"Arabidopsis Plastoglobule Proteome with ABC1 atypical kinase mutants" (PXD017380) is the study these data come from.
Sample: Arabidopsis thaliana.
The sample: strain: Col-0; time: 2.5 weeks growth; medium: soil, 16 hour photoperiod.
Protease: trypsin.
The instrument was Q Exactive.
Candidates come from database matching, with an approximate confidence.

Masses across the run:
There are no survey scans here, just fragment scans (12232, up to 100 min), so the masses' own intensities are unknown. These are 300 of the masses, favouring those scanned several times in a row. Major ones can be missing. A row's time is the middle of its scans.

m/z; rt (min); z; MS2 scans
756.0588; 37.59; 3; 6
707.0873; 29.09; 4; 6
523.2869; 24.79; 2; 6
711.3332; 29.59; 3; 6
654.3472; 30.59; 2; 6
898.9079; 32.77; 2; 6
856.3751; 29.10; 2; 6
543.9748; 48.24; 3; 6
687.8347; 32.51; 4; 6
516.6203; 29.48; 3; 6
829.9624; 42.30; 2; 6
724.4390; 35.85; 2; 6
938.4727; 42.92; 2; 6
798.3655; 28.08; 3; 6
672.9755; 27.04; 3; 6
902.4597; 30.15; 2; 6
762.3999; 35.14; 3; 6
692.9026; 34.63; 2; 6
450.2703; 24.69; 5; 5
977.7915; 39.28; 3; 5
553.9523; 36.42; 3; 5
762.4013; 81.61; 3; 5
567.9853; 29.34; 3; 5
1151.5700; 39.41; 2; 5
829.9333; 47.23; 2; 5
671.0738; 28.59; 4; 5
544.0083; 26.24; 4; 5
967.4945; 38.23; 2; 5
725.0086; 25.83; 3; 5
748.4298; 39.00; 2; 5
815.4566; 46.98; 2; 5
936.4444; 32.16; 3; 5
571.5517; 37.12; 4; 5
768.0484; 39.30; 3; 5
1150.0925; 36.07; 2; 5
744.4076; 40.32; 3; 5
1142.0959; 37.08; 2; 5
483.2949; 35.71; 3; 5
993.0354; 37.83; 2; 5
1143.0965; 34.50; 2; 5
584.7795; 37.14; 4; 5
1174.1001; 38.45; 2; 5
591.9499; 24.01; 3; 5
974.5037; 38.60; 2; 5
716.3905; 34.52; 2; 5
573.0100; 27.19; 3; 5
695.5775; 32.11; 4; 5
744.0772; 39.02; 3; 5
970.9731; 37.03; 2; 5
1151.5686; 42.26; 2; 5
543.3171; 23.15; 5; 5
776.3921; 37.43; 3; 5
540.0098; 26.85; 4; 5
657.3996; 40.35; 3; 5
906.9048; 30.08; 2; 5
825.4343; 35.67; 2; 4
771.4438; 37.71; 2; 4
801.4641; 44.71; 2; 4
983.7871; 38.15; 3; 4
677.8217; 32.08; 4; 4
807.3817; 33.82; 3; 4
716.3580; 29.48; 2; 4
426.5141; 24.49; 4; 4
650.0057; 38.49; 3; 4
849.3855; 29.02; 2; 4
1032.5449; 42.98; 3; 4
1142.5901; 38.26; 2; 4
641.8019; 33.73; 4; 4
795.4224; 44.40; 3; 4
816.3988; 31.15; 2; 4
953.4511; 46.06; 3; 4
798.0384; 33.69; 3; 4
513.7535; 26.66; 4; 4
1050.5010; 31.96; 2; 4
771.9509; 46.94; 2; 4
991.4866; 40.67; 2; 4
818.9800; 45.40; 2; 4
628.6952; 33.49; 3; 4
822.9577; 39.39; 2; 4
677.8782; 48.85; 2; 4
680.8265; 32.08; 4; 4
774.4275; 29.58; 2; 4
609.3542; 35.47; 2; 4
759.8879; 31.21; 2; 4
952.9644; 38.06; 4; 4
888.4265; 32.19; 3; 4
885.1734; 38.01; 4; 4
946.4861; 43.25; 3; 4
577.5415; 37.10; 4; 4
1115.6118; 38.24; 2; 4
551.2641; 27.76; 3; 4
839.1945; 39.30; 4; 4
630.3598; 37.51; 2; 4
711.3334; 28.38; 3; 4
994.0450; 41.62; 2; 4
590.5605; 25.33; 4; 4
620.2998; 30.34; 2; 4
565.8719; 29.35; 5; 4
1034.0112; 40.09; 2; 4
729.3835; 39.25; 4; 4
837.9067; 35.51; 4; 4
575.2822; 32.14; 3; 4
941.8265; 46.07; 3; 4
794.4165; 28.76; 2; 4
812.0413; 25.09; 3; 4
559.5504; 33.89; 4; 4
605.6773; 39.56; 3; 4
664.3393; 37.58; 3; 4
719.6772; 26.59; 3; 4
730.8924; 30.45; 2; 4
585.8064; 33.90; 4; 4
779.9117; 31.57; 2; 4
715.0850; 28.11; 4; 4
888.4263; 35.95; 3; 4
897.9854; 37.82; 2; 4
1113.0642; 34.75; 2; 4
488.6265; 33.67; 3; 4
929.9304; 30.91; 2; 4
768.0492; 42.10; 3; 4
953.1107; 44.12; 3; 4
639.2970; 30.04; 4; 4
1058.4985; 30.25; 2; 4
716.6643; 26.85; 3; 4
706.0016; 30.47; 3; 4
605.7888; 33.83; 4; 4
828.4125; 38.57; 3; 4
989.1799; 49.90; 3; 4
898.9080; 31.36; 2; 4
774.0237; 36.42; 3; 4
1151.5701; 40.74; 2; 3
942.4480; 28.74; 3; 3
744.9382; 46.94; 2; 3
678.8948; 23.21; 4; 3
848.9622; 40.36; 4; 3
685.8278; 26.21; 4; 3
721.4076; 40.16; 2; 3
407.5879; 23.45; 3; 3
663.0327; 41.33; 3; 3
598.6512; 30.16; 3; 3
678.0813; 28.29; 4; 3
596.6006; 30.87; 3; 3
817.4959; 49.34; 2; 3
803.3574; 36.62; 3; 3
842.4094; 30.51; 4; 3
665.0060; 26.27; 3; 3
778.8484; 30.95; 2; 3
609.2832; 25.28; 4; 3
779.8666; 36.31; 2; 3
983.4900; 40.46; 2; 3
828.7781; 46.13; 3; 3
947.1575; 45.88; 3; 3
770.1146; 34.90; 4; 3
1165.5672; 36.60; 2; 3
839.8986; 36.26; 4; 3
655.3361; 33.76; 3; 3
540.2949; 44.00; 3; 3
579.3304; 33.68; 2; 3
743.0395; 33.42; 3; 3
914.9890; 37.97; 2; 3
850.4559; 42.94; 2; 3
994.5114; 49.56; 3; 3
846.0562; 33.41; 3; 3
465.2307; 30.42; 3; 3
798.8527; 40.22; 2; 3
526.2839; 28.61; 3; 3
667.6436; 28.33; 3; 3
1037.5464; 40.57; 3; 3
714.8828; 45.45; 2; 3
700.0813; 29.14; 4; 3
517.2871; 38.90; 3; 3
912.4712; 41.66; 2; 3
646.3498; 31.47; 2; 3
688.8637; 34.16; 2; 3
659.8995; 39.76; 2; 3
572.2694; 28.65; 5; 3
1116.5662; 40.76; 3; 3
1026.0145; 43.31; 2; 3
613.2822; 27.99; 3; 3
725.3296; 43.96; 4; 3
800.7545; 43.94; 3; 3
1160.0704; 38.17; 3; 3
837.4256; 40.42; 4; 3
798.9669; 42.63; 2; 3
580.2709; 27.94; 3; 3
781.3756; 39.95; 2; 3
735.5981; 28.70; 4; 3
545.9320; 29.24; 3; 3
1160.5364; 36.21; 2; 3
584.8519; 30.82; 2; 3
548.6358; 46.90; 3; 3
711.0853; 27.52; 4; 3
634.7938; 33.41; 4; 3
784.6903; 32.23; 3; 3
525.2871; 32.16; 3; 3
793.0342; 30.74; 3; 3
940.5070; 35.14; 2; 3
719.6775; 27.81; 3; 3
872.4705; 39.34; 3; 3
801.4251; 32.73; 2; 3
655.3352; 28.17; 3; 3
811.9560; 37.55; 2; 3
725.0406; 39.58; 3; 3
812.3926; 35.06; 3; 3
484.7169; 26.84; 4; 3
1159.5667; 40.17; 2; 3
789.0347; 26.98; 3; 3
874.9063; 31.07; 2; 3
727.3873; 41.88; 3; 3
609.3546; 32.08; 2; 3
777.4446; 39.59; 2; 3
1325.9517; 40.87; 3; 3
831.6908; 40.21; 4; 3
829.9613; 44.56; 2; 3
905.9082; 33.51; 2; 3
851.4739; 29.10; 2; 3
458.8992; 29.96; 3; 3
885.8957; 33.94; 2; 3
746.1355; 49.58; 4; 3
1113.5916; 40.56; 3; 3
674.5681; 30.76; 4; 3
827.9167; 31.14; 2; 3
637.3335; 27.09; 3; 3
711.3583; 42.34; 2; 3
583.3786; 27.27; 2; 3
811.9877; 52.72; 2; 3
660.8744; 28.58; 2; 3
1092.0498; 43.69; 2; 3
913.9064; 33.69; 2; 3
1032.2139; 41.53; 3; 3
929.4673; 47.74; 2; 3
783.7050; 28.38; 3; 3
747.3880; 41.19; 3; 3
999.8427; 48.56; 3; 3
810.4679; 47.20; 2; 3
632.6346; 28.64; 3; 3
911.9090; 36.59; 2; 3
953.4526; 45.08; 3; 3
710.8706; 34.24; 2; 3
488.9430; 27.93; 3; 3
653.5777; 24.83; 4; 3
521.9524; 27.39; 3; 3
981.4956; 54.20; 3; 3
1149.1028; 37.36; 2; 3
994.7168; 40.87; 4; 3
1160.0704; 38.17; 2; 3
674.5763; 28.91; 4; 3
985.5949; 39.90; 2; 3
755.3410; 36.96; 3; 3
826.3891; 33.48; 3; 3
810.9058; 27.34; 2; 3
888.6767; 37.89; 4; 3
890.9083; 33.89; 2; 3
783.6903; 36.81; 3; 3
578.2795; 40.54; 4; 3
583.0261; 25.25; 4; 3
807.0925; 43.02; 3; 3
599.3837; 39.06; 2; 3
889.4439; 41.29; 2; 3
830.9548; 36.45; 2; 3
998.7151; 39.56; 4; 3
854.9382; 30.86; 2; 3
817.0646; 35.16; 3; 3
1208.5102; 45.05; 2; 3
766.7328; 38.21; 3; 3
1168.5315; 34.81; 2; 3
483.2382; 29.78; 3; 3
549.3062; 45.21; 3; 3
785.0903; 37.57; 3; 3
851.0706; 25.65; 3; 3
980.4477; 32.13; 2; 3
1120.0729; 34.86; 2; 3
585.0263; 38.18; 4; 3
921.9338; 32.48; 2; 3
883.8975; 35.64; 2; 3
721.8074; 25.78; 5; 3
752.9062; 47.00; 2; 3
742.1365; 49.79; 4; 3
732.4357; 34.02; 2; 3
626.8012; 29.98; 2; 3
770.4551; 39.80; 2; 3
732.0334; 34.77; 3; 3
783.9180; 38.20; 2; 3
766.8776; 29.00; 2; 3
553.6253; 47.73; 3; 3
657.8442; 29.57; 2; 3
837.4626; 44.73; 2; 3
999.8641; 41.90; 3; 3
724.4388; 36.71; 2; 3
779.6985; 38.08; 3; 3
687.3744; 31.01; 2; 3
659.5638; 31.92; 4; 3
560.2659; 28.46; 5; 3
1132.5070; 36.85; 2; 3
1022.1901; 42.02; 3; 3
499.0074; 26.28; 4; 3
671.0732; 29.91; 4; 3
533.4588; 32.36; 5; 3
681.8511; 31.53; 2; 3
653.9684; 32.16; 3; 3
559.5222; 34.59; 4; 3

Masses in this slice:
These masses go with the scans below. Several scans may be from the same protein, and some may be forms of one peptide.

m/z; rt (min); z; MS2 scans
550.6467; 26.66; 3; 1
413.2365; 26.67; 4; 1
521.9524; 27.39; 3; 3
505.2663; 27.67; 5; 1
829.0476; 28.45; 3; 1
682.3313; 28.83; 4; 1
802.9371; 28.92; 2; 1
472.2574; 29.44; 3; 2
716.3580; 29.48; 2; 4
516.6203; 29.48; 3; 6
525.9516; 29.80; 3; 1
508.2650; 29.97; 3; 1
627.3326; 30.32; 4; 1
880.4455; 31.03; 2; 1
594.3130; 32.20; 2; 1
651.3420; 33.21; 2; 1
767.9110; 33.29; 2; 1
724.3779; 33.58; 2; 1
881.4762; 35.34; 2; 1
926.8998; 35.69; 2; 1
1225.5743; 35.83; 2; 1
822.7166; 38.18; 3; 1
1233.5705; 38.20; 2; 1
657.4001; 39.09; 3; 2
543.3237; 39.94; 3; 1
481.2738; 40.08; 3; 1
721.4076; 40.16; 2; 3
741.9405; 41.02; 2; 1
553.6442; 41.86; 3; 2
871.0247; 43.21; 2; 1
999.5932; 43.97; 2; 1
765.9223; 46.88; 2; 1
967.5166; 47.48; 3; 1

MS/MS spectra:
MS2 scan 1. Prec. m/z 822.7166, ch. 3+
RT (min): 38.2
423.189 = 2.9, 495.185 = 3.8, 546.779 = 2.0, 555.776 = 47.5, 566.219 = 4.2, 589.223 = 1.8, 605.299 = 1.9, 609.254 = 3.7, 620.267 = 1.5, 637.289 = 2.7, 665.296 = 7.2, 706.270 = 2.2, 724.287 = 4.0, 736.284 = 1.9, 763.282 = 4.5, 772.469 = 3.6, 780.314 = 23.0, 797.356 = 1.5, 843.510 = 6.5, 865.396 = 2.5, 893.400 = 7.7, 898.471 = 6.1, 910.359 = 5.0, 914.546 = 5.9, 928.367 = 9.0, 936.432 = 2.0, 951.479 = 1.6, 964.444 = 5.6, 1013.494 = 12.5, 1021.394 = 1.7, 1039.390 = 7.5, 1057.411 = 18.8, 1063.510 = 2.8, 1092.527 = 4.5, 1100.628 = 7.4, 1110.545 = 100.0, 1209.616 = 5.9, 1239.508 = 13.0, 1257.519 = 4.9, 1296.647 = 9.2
Leading candidate: TGYTGEDGFEISVPDEH(+15.99)AVDLAK
Confidence: 0.30
Lower-ranked matches: another sequence or form - 0.70
From: Aminomethyltransferase, mitochondrial (GDCST, O65396), if the peptide is right
Fragment annotation:
b4+	423.19
internal PDEH(+15.99)	495.19
y10++	555.78
internal PDEH(+15.99)A	566.22
b6+	609.25
b7-H2O+	706.27
b7+	724.29
y8+	898.47
b9-H2O+	910.36
b9+	928.37
y9+	1013.49
b10+	1057.41
y10-H2O+	1092.53
y10+	1110.55
y11+	1209.62
b12-H2O+	1239.51
b12+	1257.52
y12+	1296.65

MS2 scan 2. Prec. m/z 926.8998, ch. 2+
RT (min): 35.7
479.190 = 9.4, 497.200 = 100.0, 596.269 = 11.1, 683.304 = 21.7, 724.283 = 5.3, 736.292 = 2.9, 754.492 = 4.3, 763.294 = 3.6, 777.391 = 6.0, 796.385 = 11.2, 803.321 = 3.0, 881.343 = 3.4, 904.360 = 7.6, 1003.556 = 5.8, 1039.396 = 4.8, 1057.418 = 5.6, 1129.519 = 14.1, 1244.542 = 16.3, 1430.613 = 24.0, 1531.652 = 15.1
Leading candidate: TGYTGEDGFEISVPDEH
Confidence: 0.99
From: Aminomethyltransferase, mitochondrial (GDCST, O65396)
Fragment annotation:
y4-H2O+	479.19
y4+	497.20
y5+	596.27
y6+	683.30
b7+	724.28
b8-H2O+	763.29
y7+	796.39
b10-H2O+	1039.40
b10+	1057.42
y10+	1129.52
y11+	1244.54
y13+	1430.61
y14+	1531.65

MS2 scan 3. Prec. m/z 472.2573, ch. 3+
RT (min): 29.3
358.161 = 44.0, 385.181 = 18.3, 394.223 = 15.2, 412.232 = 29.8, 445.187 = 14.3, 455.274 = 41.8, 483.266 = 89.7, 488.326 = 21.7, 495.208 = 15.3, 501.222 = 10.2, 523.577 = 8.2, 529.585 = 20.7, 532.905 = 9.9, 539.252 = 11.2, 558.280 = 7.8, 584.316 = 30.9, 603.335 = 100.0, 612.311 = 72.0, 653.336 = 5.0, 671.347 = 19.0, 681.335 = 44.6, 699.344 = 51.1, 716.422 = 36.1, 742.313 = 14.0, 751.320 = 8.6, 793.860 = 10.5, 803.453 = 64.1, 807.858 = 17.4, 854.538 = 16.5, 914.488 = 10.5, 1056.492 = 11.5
Leading candidate: ARPSAESLDELVK
Confidence: 0.99
From: Monodehydroascorbate reductase 1, peroxisomal (MDAR1, Q9LFA3)
Fragment annotation:
internal LDE	358.16
b4-H2O+	394.22
b4+	412.23
a5+	455.27
b5+	483.27
a6+	584.32
y5+	603.34
b6+	612.31
a7+	671.35
b7-H2O+	681.34
b7+	699.34
y6+	716.42
y7+	803.45
y8-H2O+	914.49
b10+	1056.49

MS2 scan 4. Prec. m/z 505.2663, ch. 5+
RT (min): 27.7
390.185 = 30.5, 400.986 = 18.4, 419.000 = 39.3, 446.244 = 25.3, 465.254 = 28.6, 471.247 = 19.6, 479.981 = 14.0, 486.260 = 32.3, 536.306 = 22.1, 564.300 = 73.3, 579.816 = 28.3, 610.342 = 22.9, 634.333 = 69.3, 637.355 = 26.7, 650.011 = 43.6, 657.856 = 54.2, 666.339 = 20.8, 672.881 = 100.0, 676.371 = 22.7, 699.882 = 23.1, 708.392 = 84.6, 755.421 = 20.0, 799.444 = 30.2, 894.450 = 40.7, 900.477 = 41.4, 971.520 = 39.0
Leading candidate: GKPYEGSITKM(+15.99)PFVATKYYKPT
Confidence: 0.90
From: Aminomethyltransferase, mitochondrial (GDCST, O65396)
Fragment annotation:
b4+	446.24
y8++	486.26
y14+++	564.30
y17+++	650.01
y11++	657.86
y6+	799.44
y7+	900.48
y8+	971.52

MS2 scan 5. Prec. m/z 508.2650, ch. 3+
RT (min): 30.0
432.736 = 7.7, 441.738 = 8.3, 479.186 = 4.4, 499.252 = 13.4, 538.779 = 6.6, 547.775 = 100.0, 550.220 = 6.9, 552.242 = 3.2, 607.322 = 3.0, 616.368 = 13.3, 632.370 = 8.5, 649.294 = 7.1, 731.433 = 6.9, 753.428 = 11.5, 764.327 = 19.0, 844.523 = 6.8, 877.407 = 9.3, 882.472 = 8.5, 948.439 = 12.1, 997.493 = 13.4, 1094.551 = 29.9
Leading candidate: EISVPDEHAVDLAK
Confidence: 0.90
From: Aminomethyltransferase, mitochondrial (GDCST, O65396)
Fragment annotation:
y8-H2O++	432.74
y8++	441.74
y9++	499.25
y10-H2O++	538.78
y10++	547.78
y6+	616.37
internal PDEHAV	649.29
y7+	753.43
y8+	882.47
y9+	997.49
y10+	1094.55

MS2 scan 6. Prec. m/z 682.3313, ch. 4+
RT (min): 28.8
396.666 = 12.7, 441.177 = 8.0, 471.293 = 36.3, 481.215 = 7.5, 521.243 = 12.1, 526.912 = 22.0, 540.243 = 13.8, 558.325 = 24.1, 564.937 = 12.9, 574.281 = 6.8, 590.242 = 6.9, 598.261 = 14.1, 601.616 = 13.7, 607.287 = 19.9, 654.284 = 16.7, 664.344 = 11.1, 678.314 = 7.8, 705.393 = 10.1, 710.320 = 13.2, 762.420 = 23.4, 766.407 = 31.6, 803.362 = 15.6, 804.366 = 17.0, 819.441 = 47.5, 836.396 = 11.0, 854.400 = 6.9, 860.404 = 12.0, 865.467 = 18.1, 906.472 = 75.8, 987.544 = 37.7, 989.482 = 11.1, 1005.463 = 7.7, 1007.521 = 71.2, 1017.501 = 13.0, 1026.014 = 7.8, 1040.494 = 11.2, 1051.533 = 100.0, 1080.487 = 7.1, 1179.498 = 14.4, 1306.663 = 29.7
Leading candidate: SHSEVHDESGNKIGEITSGGFSPNLK
Confidence: 0.99
From: Aminomethyltransferase, mitochondrial (GDCST, O65396)
Fragment annotation:
b7++	396.67
b4+	441.18
y4+	471.29
b5+	540.24
y5+	558.33
b11++	590.24
b12++	654.28
y6+	705.39
y7+	762.42
y8+	819.44
b16++	860.40
y9+	906.47
y10+	1007.52
y13+	1306.66

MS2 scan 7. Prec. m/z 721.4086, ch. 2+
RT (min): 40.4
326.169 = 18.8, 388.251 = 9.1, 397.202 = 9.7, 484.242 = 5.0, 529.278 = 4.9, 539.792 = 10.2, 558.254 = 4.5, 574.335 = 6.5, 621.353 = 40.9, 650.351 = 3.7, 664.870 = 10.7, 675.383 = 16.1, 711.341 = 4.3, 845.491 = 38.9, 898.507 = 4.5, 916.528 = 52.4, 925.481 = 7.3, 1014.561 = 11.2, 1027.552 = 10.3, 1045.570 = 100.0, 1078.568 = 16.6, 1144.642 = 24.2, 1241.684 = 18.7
Leading candidate: ISPVEAGLTWAIGK
Confidence: 0.99
From: Aminomethyltransferase, mitochondrial (GDCST, O65396)
Fragment annotation:
internal PVE	326.17
y4+	388.25
y5+	574.34
y12++	621.35
y13++	664.87
y6+	675.38
y8+	845.49
y9-H2O+	898.51
y9+	916.53
y10-H2O+	1027.55
y10+	1045.57
y11+	1144.64
y12+	1241.68

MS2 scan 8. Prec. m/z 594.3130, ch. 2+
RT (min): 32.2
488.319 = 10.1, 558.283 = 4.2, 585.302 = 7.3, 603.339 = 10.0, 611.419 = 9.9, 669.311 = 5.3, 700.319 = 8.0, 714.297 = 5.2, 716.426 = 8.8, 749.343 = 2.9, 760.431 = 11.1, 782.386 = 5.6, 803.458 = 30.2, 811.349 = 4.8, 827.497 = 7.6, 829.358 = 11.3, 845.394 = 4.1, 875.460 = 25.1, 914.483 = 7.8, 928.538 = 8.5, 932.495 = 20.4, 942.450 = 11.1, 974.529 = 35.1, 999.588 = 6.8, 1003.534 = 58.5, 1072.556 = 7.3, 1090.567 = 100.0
Compared with scan 3, the neutral mass is about 227.14 Da lighter. The peaks in common include scan 3's y5+, y6+ and y7+. Moved by the same mass: scan 3's b10+ to 829.36 (b8+ here).
Leading candidate: PSAESLDELVK
Confidence: 0.99
From: Monodehydroascorbate reductase 1, peroxisomal (MDAR1, Q9LFA3)
Fragment annotation:
y4+	488.32
precursor-H2O++	585.30
y5+	603.34
b7+	700.32
y6+	716.43
y7+	803.46
b8-H2O+	811.35
b8+	829.36
y8-H2O+	914.48
y8+	932.50
b9+	942.45
y9+	1003.53
y10-H2O+	1072.56
y10+	1090.57

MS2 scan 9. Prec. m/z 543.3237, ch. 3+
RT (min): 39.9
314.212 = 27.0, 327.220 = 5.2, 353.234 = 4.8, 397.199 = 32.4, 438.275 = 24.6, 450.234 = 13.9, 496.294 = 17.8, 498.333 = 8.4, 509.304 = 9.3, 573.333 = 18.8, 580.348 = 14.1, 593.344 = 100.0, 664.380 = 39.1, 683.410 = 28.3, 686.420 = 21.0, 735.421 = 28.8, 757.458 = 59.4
Leading candidate: SLLALQGPLAAPVLQH
Confidence: 0.90
From: Aminomethyltransferase, mitochondrial (GDCST, O65396)
Fragment annotation:
b3+	314.21
internal PVLQ	438.28
y4+	496.29
b5+	498.33
y5+	593.34
y6+	664.38
b7+	683.41
y7+	735.42

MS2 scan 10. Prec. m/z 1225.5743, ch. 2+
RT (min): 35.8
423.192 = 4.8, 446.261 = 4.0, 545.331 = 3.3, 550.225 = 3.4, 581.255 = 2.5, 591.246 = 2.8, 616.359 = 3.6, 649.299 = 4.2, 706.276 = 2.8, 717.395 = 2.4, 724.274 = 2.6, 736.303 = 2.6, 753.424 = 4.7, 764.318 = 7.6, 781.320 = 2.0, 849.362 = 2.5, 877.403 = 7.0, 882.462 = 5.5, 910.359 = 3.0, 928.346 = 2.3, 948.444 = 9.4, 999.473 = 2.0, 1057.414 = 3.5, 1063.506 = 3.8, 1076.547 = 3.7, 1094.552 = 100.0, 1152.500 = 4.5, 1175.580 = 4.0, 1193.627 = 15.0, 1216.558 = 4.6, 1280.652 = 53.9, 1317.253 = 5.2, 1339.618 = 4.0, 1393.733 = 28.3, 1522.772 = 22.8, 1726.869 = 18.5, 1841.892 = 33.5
Relative to scan 2, this peptide measures about 597.35 Da heavier. Recurring here: scan 2's b7+ and b10+. Moved by the same mass: that scan's y4+ to 1094.55 (y10+ here), y5+ to 1193.63 (y11+ here), y6+ to 1280.65 (y12+ here), y7+ to 1393.73 (y13+ here), y10+ to 1726.87 (y16+ here).
Leading candidate: TGYTGEDGFEISVPDEHAVDLAK
Confidence: 0.99
From: Aminomethyltransferase, mitochondrial (GDCST, O65396)
Fragment annotation:
b4+	423.19
y4+	446.26
y5+	545.33
internal PDEHA	550.23
b6-H2O+	591.25
y6+	616.36
internal PDEHAV	649.30
b7-H2O+	706.28
b7+	724.27
y7+	753.42
y8+	882.46
b9-H2O+	910.36
b10+	1057.41
y10-H2O+	1076.55
y10+	1094.55
b22++	1152.50
y11+	1193.63
precursor-H2O++	1216.56
y12+	1280.65
y13+	1393.73
y14+	1522.77
y16+	1726.87
y17+	1841.89

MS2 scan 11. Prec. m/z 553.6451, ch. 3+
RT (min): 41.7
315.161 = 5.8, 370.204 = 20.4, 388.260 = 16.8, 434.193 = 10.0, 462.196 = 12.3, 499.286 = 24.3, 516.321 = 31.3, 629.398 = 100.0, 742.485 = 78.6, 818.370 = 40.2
Leading candidate: AEGGFLGADVILQQLK
Confidence: 0.90
From: Aminomethyltransferase, mitochondrial (GDCST, O65396)
Fragment annotation:
y3+	388.26
b5+	462.20
y4-NH3+	499.29
y4+	516.32
y5+	629.40
y6+	742.49
b9+	818.37

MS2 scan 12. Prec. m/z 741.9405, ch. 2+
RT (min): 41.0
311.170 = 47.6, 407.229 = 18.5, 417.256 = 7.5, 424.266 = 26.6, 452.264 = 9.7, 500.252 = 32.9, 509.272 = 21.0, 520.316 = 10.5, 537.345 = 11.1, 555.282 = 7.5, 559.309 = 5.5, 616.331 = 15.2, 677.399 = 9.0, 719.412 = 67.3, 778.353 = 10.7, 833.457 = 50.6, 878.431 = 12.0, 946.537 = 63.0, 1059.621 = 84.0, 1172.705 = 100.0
Leading candidate: NPVLLLNPLGGFTK
Confidence: 0.90
From: ATP sulfurylase 4, chloroplastic (APS4, Q9S7D8)
Fragment annotation:
b3+	311.17
b4-NH3+	407.23
y5+	509.27
b5-NH3+	520.32
b5+	537.35
y7+	719.41
y8+	833.46
y9+	946.54
y10+	1059.62
y11+	1172.71

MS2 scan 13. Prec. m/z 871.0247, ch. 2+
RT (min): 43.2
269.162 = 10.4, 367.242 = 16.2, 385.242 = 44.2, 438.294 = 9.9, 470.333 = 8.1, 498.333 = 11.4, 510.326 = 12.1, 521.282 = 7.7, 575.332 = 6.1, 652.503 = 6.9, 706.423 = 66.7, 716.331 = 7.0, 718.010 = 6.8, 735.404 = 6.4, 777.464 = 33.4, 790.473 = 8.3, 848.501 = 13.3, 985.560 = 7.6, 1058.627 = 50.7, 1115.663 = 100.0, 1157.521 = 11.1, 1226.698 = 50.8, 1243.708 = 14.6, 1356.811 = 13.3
Compared with scan 9, the neutral mass is about 113.09 Da heavier. The peaks in common include scan 9's b5+. Shifted by that mass: that scan's y5+ to 706.42 (y6+ here), y6+ to 777.46 (y7+ here), y7+ to 848.50 (y8+ here).
Leading candidate: SLLALQGPLAAPVLQHL
Confidence: 0.99
From: Aminomethyltransferase, mitochondrial (GDCST, O65396)
Fragment annotation:
y2+	269.16
b4+	385.24
a5+	470.33
b5+	498.33
internal PVLQH	575.33
y6+	706.42
y7+	777.46
y8+	848.50
y10+	1058.63
y11+	1115.66
y12-NH3+	1226.70
y12+	1243.71
y13+	1356.81

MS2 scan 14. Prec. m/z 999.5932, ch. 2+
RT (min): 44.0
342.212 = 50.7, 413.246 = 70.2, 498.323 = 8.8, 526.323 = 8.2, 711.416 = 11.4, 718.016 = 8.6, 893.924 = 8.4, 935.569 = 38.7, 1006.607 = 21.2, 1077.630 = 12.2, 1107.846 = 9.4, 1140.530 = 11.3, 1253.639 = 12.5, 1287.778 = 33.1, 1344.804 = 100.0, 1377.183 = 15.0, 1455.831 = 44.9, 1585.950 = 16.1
Leading candidate: S(+27.99)LLALQGPLAAPVLQHLTK
Confidence: 0.25
Lower-ranked matches: (+27.99)-SLLALQGPLAAPVLQHLTK - 0.15; another sequence or form - 0.60
Too few site-determining ions to place the modification firmly.
From: Aminomethyltransferase, mitochondrial (GDCST, O65396), if the peptide is right
Fragment annotation for the leading candidate:
b4+	413.25
b5+	526.32
b7+	711.42
y8+	935.57
y9+	1006.61
y10+	1077.63
y12+	1287.78
y13+	1344.80
y14-NH3+	1455.83
y15+	1585.95

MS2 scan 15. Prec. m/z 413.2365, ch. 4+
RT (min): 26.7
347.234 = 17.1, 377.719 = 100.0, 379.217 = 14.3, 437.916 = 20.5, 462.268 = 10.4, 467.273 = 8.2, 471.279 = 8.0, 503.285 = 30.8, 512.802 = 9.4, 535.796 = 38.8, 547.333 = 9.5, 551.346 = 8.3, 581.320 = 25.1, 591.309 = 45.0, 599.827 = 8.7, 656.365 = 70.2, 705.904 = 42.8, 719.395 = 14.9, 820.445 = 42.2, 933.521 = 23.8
Leading candidate: AAPVLQHLTKEDLSK
Confidence: 0.99
From: Aminomethyltransferase, mitochondrial (GDCST, O65396)
Fragment annotation:
y3+	347.23
y13++++	377.72
y11+++	437.92
y8++	467.27
y13+++	503.29
y9++	535.80
y5+	591.31
y10++	599.83
y11++	656.37
y12++	705.90
y6+	719.40
y7+	820.45
y8+	933.52

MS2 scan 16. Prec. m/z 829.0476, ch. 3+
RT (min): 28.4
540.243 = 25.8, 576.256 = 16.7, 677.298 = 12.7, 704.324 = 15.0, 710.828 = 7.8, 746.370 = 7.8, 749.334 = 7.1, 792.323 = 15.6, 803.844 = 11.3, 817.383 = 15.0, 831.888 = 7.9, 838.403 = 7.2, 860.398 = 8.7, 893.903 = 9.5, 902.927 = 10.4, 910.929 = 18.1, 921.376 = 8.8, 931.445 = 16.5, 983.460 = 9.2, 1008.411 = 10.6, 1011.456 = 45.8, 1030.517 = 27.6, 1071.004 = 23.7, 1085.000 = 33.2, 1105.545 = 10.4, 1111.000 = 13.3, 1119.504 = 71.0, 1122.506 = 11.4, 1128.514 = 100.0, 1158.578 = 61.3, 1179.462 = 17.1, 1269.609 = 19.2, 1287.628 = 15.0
Leading candidate: SHSEVHDESGNKIGEITSGGFSPN
Confidence: 0.99
From: Aminomethyltransferase, mitochondrial (GDCST, O65396)
Fragment annotation:
b5+	540.24
b6+	677.30
b13++	710.83
b7+	792.32
b15++	803.84
y17-H2O++	838.40
b16++	860.40
b17++	910.93
b8+	921.38
b9+	1008.41
b20++	1011.46
b21++	1085.00
b22-H2O++	1119.50
y22-NH3++	1122.51
b22++	1128.51
b11+	1179.46

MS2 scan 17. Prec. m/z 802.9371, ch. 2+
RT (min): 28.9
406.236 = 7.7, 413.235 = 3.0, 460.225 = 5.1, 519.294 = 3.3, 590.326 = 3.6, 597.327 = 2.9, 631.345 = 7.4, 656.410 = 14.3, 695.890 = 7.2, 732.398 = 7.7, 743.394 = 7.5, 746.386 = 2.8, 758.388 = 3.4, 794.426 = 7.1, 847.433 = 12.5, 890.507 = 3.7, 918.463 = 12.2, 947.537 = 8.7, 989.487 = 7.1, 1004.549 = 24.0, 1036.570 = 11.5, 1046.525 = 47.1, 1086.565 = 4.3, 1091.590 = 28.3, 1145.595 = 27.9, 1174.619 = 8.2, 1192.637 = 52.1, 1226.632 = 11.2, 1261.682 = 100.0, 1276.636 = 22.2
Leading candidate: IGEITSGGFSPNLK(+57.02)K
Confidence: 0.65
Lower-ranked matches: IGEITSGGFSPNLKK(+57.02) - 0.05; another sequence or form - 0.30
Too few site-determining ions to place the modification firmly.
From: Aminomethyltransferase, mitochondrial (GDCST, O65396), if the peptide is right
Fragment annotation for the leading candidate:
b4+	413.24
y5+	656.41
y14++	746.39
precursor-NH3++	794.43
y7+	890.51
y8+	947.54
y9+	1004.55
b11+	1046.53
y10+	1091.59
y11-H2O+	1174.62
y11+	1192.64

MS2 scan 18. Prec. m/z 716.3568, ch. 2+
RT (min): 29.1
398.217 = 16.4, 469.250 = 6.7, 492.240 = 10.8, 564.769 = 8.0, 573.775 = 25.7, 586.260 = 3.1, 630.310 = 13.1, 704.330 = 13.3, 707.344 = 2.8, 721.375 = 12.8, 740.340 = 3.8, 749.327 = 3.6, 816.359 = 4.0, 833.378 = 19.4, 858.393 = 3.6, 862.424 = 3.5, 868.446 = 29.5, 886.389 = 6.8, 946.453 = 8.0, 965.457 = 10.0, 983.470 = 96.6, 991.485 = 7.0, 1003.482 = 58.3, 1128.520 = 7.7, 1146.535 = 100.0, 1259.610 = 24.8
Leading candidate: TALYDFH(+15.99)VAHGGK
Confidence: 0.75
Lower-ranked matches: another sequence or form - 0.25
From: Aminomethyltransferase, mitochondrial (GDCST, O65396), if the peptide is right
Fragment annotation:
y4+	398.22
y5+	469.25
y9++	492.24
y10-H2O++	564.77
y10++	573.78
y11++	630.31
precursor-H2O++	707.34
y7+	721.38
y8+	868.45
y9-H2O+	965.46
y9+	983.47
y10-H2O+	1128.52
y10+	1146.54
y11+	1259.61

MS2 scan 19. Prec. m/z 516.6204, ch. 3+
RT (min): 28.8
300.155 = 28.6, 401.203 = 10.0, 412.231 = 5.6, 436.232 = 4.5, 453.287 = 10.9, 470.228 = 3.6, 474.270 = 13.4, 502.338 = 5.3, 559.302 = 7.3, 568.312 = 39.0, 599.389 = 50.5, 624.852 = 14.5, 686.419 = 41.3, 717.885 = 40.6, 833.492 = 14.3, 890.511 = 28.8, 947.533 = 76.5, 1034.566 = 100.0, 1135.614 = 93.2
Leading candidate: IGEITSGGFSPNLKK
Confidence: 0.99
From: Aminomethyltransferase, mitochondrial (GDCST, O65396)
Fragment annotation:
b3+	300.16
internal GEIT	401.20
y9++	474.27
y4+	502.34
y11-H2O++	559.30
y11++	568.31
y5+	599.39
y12++	624.85
y6+	686.42
y14++	717.89
y7+	833.49
y8+	890.51
y9+	947.53
y10+	1034.57
y11+	1135.61

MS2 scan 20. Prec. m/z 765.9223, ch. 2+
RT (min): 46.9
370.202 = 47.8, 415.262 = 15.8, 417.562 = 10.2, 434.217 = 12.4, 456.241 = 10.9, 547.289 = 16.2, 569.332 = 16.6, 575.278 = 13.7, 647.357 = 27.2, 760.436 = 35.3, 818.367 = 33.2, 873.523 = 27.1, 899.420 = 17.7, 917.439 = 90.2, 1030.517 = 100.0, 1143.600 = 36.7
Leading candidate: AEGGFLGADVILQQL
Confidence: 0.75
Lower-ranked matches: another sequence or form - 0.25
From: Aminomethyltransferase, mitochondrial (GDCST, O65396), if the peptide is right
Fragment annotation:
a6+	547.29
b6+	575.28
b9+	818.37
b10-H2O+	899.42
b10+	917.44
b11+	1030.52
b12+	1143.60

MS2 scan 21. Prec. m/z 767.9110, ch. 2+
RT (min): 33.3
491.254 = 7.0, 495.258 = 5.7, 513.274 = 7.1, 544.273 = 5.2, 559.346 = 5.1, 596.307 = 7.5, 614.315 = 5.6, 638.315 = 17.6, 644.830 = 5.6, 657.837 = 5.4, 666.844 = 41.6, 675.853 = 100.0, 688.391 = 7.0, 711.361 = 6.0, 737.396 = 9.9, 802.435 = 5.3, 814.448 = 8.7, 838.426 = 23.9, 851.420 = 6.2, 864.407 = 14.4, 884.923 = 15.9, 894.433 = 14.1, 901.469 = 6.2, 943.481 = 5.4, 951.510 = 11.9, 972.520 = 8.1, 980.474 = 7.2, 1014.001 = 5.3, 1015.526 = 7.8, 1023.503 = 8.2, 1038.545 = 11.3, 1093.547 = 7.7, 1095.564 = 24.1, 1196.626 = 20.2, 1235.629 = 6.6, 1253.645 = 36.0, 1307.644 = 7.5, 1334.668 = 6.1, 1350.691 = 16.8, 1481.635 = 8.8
Leading candidate: LAPGTGSLTVFTNEK
Confidence: 0.99
From: Aminomethyltransferase, mitochondrial (GDCST, O65396)
Fragment annotation:
y4+	491.25
y5+	638.32
y13-H2O++	666.84
y13++	675.85
y14++	711.36
y6+	737.40
y7+	838.43
y8+	951.51
y9+	1038.55
y10+	1095.56
y11+	1196.63
y12-H2O+	1235.63
y12+	1253.65
y13+	1350.69

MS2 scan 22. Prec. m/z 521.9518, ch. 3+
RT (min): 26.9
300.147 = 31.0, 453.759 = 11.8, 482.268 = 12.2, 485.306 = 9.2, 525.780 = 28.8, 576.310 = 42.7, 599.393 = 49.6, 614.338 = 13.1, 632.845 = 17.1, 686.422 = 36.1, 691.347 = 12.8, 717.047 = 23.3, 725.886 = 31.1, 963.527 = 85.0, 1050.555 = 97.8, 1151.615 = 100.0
Leading candidate: no peptide assigned

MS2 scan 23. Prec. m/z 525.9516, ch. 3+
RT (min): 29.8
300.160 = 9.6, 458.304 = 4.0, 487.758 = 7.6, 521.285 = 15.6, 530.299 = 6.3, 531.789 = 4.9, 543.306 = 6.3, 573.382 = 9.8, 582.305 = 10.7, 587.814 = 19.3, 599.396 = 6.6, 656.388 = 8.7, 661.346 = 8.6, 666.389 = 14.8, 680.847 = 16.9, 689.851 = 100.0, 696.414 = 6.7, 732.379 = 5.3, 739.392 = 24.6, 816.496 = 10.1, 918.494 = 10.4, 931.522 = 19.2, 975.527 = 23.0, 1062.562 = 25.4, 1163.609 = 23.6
Leading candidate: IGEITSGGFS(+27.99)PNLKK
Confidence: 0.40
Lower-ranked matches: another sequence or form - 0.60
From: Aminomethyltransferase, mitochondrial (GDCST, O65396), if the peptide is right
Fragment annotation:
b3+	300.16
y10++	531.79
y11++	582.31
y5+	599.40
y6-H2O+	696.41
y8+	918.49
y9+	975.53
y10+	1062.56
y11+	1163.61

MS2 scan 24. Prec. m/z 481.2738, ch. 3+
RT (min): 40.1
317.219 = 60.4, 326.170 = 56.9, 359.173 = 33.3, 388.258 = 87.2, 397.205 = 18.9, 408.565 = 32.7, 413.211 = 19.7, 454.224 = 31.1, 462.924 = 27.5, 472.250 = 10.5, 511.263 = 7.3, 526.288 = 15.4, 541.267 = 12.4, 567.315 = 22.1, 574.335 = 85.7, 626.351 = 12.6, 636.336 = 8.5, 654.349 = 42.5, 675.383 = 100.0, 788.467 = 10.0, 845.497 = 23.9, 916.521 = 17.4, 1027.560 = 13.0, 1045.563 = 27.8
Same neutral mass as scan 7, in a different charge state and at about the same time. Shared peaks include that scan's y4+, y5+, y6+, y8+, y9+ and y10+.
Leading candidate: ISPVEAGLTWAIGK
Confidence: 0.99
From: Aminomethyltransferase, mitochondrial (GDCST, O65396)
Fragment annotation:
y3+	317.22
internal PVE	326.17
internal TWA	359.17
y4+	388.26
b5+	526.29
internal PVEAGL	567.32
y5+	574.34
a7+	626.35
b7-H2O+	636.34
b7+	654.35
y6+	675.38
y7+	788.47
y8+	845.50
y9+	916.52
y10-H2O+	1027.56
y10+	1045.56

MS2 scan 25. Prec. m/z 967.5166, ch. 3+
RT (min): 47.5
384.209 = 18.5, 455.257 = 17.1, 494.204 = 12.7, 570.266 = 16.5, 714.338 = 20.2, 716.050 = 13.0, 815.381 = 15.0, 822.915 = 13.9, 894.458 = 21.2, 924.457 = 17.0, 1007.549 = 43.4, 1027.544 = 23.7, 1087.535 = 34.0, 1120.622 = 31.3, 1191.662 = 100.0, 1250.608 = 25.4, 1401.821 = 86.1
Leading candidate: IGDSNQVTLVDSVGNPIAILNDIEIYK
Confidence: 0.90
From: ATP sulfurylase 4, chloroplastic (APS4, Q9S7D8)
Fragment annotation:
b7+	714.34
b8+	815.38
y7+	894.46
y8+	1007.55
b10+	1027.54
y9+	1120.62
y10+	1191.66
y12+	1401.82

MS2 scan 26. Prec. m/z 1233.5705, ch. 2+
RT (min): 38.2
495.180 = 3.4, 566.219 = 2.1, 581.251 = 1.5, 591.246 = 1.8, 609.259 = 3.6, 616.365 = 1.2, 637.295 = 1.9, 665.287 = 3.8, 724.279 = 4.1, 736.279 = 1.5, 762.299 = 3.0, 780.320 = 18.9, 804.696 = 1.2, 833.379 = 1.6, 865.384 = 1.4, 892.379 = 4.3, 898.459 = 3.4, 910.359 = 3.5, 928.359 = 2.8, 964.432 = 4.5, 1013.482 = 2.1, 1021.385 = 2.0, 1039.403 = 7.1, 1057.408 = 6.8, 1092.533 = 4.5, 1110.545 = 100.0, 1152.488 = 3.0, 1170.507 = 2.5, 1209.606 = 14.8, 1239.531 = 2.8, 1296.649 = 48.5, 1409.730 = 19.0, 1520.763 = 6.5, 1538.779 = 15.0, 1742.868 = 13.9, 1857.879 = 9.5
Leading candidate: TGYTGEDGFEISVPDEH(+15.99)AVDLAK
Confidence: 0.40
Lower-ranked matches: another sequence or form - 0.60
From: Aminomethyltransferase, mitochondrial (GDCST, O65396), if the peptide is right
Fragment annotation:
internal PDEH(+15.99)	495.18
internal PDEH(+15.99)A	566.22
b6-H2O+	591.25
b6+	609.26
y6+	616.37
internal PDEH(+15.99)AV	665.29
b7+	724.28
y8+	898.46
b9-H2O+	910.36
b9+	928.36
y9+	1013.48
b10-H2O+	1039.40
b10+	1057.41
y10-H2O+	1092.53
y10+	1110.55
b11-H2O+	1152.49
b11+	1170.51
y11+	1209.61
b12-H2O+	1239.53
y12+	1296.65
y13+	1409.73
y14-H2O+	1520.76
y14+	1538.78
y16+	1742.87
y17+	1857.88

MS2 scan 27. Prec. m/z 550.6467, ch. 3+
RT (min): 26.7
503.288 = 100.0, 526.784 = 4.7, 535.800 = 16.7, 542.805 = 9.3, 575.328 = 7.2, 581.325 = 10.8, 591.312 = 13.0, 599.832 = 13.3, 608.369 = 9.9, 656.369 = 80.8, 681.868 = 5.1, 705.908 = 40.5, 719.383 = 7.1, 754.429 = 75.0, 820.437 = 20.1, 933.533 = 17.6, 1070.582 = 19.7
The same neutral mass as scan 15, at another charge and at about the same time. Shared peaks include scan 15's y6+, y7+, y8+, y9++, y10++, y11++, y12++ and y13+++.
Leading candidate: AAPVLQHLTKEDLSK
Confidence: 0.99
From: Aminomethyltransferase, mitochondrial (GDCST, O65396)
Fragment annotation:
y13+++	503.29
y9-H2O++	526.78
y9++	535.80
internal PVLQH	575.33
y10-NH3++	591.31
y10++	599.83
y11++	656.37
y12++	705.91
y6+	719.38
y13++	754.43
y7+	820.44
y8+	933.53
y9+	1070.58

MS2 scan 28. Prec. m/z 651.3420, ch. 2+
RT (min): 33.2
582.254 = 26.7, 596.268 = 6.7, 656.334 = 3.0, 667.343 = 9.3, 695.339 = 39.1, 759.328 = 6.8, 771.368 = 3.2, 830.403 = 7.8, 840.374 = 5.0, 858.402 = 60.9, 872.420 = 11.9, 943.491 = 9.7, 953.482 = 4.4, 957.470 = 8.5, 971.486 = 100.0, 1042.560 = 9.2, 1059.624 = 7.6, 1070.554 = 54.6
Leading candidate: VTDEHIYLVVN
Confidence: 0.99
From: Aminomethyltransferase, mitochondrial (GDCST, O65396)
Fragment annotation:
b5+	582.25
a6+	667.34
b6+	695.34
a7+	830.40
b7+	858.40
a8+	943.49
b8-H2O+	953.48
b8+	971.49
a9+	1042.56
b9+	1070.55

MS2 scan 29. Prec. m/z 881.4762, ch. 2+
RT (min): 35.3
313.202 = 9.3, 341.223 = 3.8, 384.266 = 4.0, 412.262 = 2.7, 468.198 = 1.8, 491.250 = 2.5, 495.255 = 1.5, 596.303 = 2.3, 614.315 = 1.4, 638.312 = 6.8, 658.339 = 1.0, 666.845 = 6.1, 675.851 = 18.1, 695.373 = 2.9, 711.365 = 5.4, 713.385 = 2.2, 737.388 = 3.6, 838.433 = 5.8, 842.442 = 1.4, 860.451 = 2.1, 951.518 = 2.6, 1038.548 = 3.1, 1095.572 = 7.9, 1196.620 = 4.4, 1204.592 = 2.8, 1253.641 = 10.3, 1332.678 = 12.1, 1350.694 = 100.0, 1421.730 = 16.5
Against scan 21, this peptide measures about 227.13 Da heavier. The peaks in common include that scan's y8+, y9+, y10+, y11+, y12+, y13+, y13++ and y14++.
Leading candidate: VAGLAPGTGSLTVFTNEK
Confidence: 0.99
From: Aminomethyltransferase, mitochondrial (GDCST, O65396)
Fragment annotation:
b4+	341.22
b5+	412.26
y4+	491.25
y5+	638.31
y13-H2O++	666.85
y13++	675.85
y14++	711.37
y6+	737.39
y7+	838.43
y8+	951.52
y9+	1038.55
y10+	1095.57
y11+	1196.62
y12+	1253.64
y13-H2O+	1332.68
y13+	1350.69
y14+	1421.73

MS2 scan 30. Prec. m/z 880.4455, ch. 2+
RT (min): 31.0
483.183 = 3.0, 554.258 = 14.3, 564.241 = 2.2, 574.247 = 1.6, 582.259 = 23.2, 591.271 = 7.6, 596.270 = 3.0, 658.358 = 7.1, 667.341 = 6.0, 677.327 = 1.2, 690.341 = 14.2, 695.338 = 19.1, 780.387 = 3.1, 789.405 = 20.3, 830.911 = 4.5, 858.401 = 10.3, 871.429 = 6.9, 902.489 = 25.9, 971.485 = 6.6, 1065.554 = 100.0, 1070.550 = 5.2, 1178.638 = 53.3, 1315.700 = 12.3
Against scan 28, this peptide measures about 458.21 Da heavier. Shared peaks include that scan's b5+, b6+, b7+, b8+ and b9+.
Leading candidate: VTDEHIYLVVNAGC(+57.02)R(+14.02)
Confidence: 0.85
Lower-ranked matches: another sequence or form - 0.15
From: Aminomethyltransferase, mitochondrial (GDCST, O65396)
Fragment annotation:
internal TDEH	483.18
a5+	554.26
b5-H2O+	564.24
y5-NH3+	574.25
b5+	582.26
y5+	591.27
y11++	658.36
a6+	667.34
b6-H2O+	677.33
y6+	690.34
b6+	695.34
y13++	780.39
y7+	789.41
y14++	830.91
b7+	858.40
y8+	902.49
b8+	971.49
y9+	1065.55
b9+	1070.55
y10+	1178.64
y11+	1315.70

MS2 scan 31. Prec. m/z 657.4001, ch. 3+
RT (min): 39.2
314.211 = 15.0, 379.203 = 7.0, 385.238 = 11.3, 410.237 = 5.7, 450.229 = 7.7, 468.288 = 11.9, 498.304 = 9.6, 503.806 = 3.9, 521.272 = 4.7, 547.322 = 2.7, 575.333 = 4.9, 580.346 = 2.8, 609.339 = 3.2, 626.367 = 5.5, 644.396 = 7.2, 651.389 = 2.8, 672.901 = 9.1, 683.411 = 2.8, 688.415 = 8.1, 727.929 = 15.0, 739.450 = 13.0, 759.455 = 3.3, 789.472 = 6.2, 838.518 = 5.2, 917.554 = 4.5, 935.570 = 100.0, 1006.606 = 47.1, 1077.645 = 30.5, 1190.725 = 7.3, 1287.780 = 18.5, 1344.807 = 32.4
Compared with scan 13, the neutral mass is about 229.14 Da heavier. Shifted by that mass: that scan's y2+ to 498.30 (y4+ here), y6+ to 935.57 (y8+ here), y7+ to 1006.61 (y9+ here), y8+ to 1077.65 (y10+ here), y10+ to 1287.78 (y12+ here).
Leading candidate: SLLALQGPLAAPVLQHLTK
Confidence: 0.99
From: Aminomethyltransferase, mitochondrial (GDCST, O65396)
Fragment annotation:
b3+	314.21
y8++	468.29
y4+	498.30
y9++	503.81
internal PVLQH	575.33
y5-NH3+	609.34
y5+	626.37
y12++	644.40
precursor-H2O+++	651.39
y13++	672.90
b7+	683.41
internal PVLQHL	688.42
y14-H2O++	727.93
y6+	739.45
y7+	838.52
y8-H2O+	917.55
y8+	935.57
y9+	1006.61
y10+	1077.65
y11+	1190.73
y12+	1287.78

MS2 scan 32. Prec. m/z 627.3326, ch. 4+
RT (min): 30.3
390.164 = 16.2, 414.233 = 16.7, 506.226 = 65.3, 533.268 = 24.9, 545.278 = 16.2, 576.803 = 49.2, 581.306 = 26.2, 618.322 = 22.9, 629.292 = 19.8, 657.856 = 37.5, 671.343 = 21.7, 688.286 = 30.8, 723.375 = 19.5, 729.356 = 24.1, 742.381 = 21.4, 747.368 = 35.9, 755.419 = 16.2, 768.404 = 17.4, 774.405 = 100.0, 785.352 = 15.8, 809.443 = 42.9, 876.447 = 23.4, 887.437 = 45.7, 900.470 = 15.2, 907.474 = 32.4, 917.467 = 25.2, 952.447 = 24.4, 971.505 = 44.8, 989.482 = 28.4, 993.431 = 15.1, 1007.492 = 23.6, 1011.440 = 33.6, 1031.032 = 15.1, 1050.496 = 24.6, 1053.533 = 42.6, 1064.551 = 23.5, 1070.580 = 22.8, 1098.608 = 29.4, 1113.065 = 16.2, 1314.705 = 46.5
Compared with scan 4, the neutral mass is about 15.99 Da lighter. Shared peaks include that scan's y7+, y8+ and y11++.
Leading candidate: GKPYEGSITKMPFVATKYYKPT
Confidence: 0.90
From: Aminomethyltransferase, mitochondrial (GDCST, O65396)
Fragment annotation:
internal PYE	390.16
y11++	657.86
y5+	671.34
y12++	723.38
b14++	768.40
y20+++	774.41
y7+	900.47
y8+	971.51
y18++	1031.03
y9+	1070.58
y11+	1314.71

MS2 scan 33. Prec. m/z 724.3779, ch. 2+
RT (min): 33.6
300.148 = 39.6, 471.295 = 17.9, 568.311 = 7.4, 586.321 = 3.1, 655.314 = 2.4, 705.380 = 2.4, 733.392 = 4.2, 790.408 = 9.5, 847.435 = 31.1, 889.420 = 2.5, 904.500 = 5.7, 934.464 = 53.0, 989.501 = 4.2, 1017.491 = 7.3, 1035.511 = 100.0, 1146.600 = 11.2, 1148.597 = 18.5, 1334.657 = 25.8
Compared with scan 19, the neutral mass is about 100.10 Da lighter. Moved by the same mass: that scan's y6+ to 586.32 (y5+ here), y7+ to 733.39 (y6+ here), y8+ to 790.41 (y7+ here), y9+ to 847.44 (y8+ here), y10+ to 934.46 (y9+ here).
Leading candidate: IGEITSGGFS(+27.99)PNLK
Confidence: 0.90
From: Aminomethyltransferase, mitochondrial (GDCST, O65396)
Fragment annotation:
y4+	471.30
y5-H2O+	568.31
y5+	586.32
y6+	733.39
y7+	790.41
y8+	847.44
y9+	934.46
y10-H2O+	1017.49
y10+	1035.51
y11+	1148.60
y13+	1334.66

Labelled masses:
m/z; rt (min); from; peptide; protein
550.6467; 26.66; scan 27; AAPVLQHLTKEDLSK; GDCST
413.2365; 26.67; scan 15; AAPVLQHLTKEDLSK; GDCST
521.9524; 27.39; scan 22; no label; -
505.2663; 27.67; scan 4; GKPYEGSITKM(+15.99)PFVATKYYKPT; GDCST
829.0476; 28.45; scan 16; SHSEVHDESGNKIGEITSGGFSPN; GDCST
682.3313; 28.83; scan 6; SHSEVHDESGNKIGEITSGGFSPNLK; GDCST
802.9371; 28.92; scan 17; IGEITSGGFSPNLK(+57.02)K (uncertain); GDCST, if the peptide is right
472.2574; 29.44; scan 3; ARPSAESLDELVK; MDAR1
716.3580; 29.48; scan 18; TALYDFH(+15.99)VAHGGK (uncertain); GDCST, if the peptide is right
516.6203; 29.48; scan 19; IGEITSGGFSPNLKK; GDCST
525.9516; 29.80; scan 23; IGEITSGGFS(+27.99)PNLKK (only a guess); GDCST, if the peptide is right
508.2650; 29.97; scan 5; EISVPDEHAVDLAK; GDCST
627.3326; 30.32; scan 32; GKPYEGSITKMPFVATKYYKPT; GDCST
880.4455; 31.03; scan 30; VTDEHIYLVVNAGC(+57.02)R(+14.02); GDCST
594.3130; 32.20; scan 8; PSAESLDELVK; MDAR1
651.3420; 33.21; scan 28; VTDEHIYLVVN; GDCST
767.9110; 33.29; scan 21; LAPGTGSLTVFTNEK; GDCST
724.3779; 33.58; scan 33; IGEITSGGFS(+27.99)PNLK; GDCST
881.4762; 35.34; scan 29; VAGLAPGTGSLTVFTNEK; GDCST
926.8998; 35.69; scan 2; TGYTGEDGFEISVPDEH; GDCST
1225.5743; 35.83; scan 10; TGYTGEDGFEISVPDEHAVDLAK; GDCST
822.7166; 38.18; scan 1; TGYTGEDGFEISVPDEH(+15.99)AVDLAK (only a guess); GDCST, if the peptide is right
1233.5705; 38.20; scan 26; TGYTGEDGFEISVPDEH(+15.99)AVDLAK (only a guess); GDCST, if the peptide is right
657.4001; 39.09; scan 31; SLLALQGPLAAPVLQHLTK; GDCST
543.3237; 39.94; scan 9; SLLALQGPLAAPVLQH; GDCST
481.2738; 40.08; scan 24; ISPVEAGLTWAIGK; GDCST
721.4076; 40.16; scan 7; ISPVEAGLTWAIGK; GDCST
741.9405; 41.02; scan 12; NPVLLLNPLGGFTK; APS4
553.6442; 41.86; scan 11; AEGGFLGADVILQQLK; GDCST
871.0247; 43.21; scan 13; SLLALQGPLAAPVLQHL; GDCST
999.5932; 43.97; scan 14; S(+27.99)LLALQGPLAAPVLQHLTK (only a guess); GDCST, if the peptide is right
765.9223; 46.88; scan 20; AEGGFLGADVILQQL (uncertain); GDCST, if the peptide is right
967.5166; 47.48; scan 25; IGDSNQVTLVDSVGNPIAILNDIEIYK; APS4

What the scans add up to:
- Scans 2, 4, 5, 6, 7, 9, 10, 11, 13, 15, 16, 19, 21, 24, 27, 28, 29, 30, 31, 32 and 33: 18 peptides of Aminomethyltransferase, mitochondrial (GDCST, O65396). These scans cover residues 109-126, 138-152, 182-205, 226-248, 286-299, 303-318, 337-363 and 387-408 of its 408 residues. Scans 1, 14, 17, 18, 20, 23 and 26 may belong here too.
- Scans 3 and 8: 2 peptides of Monodehydroascorbate reductase 1, peroxisomal (MDAR1, Q9LFA3). These scans cover residues 413-425 of its 434 residues.
- Scans 12 and 25: 2 peptides of ATP sulfurylase 4, chloroplastic (APS4, Q9S7D8). These scans cover residues 150-176 and 278-291 of its 469 residues.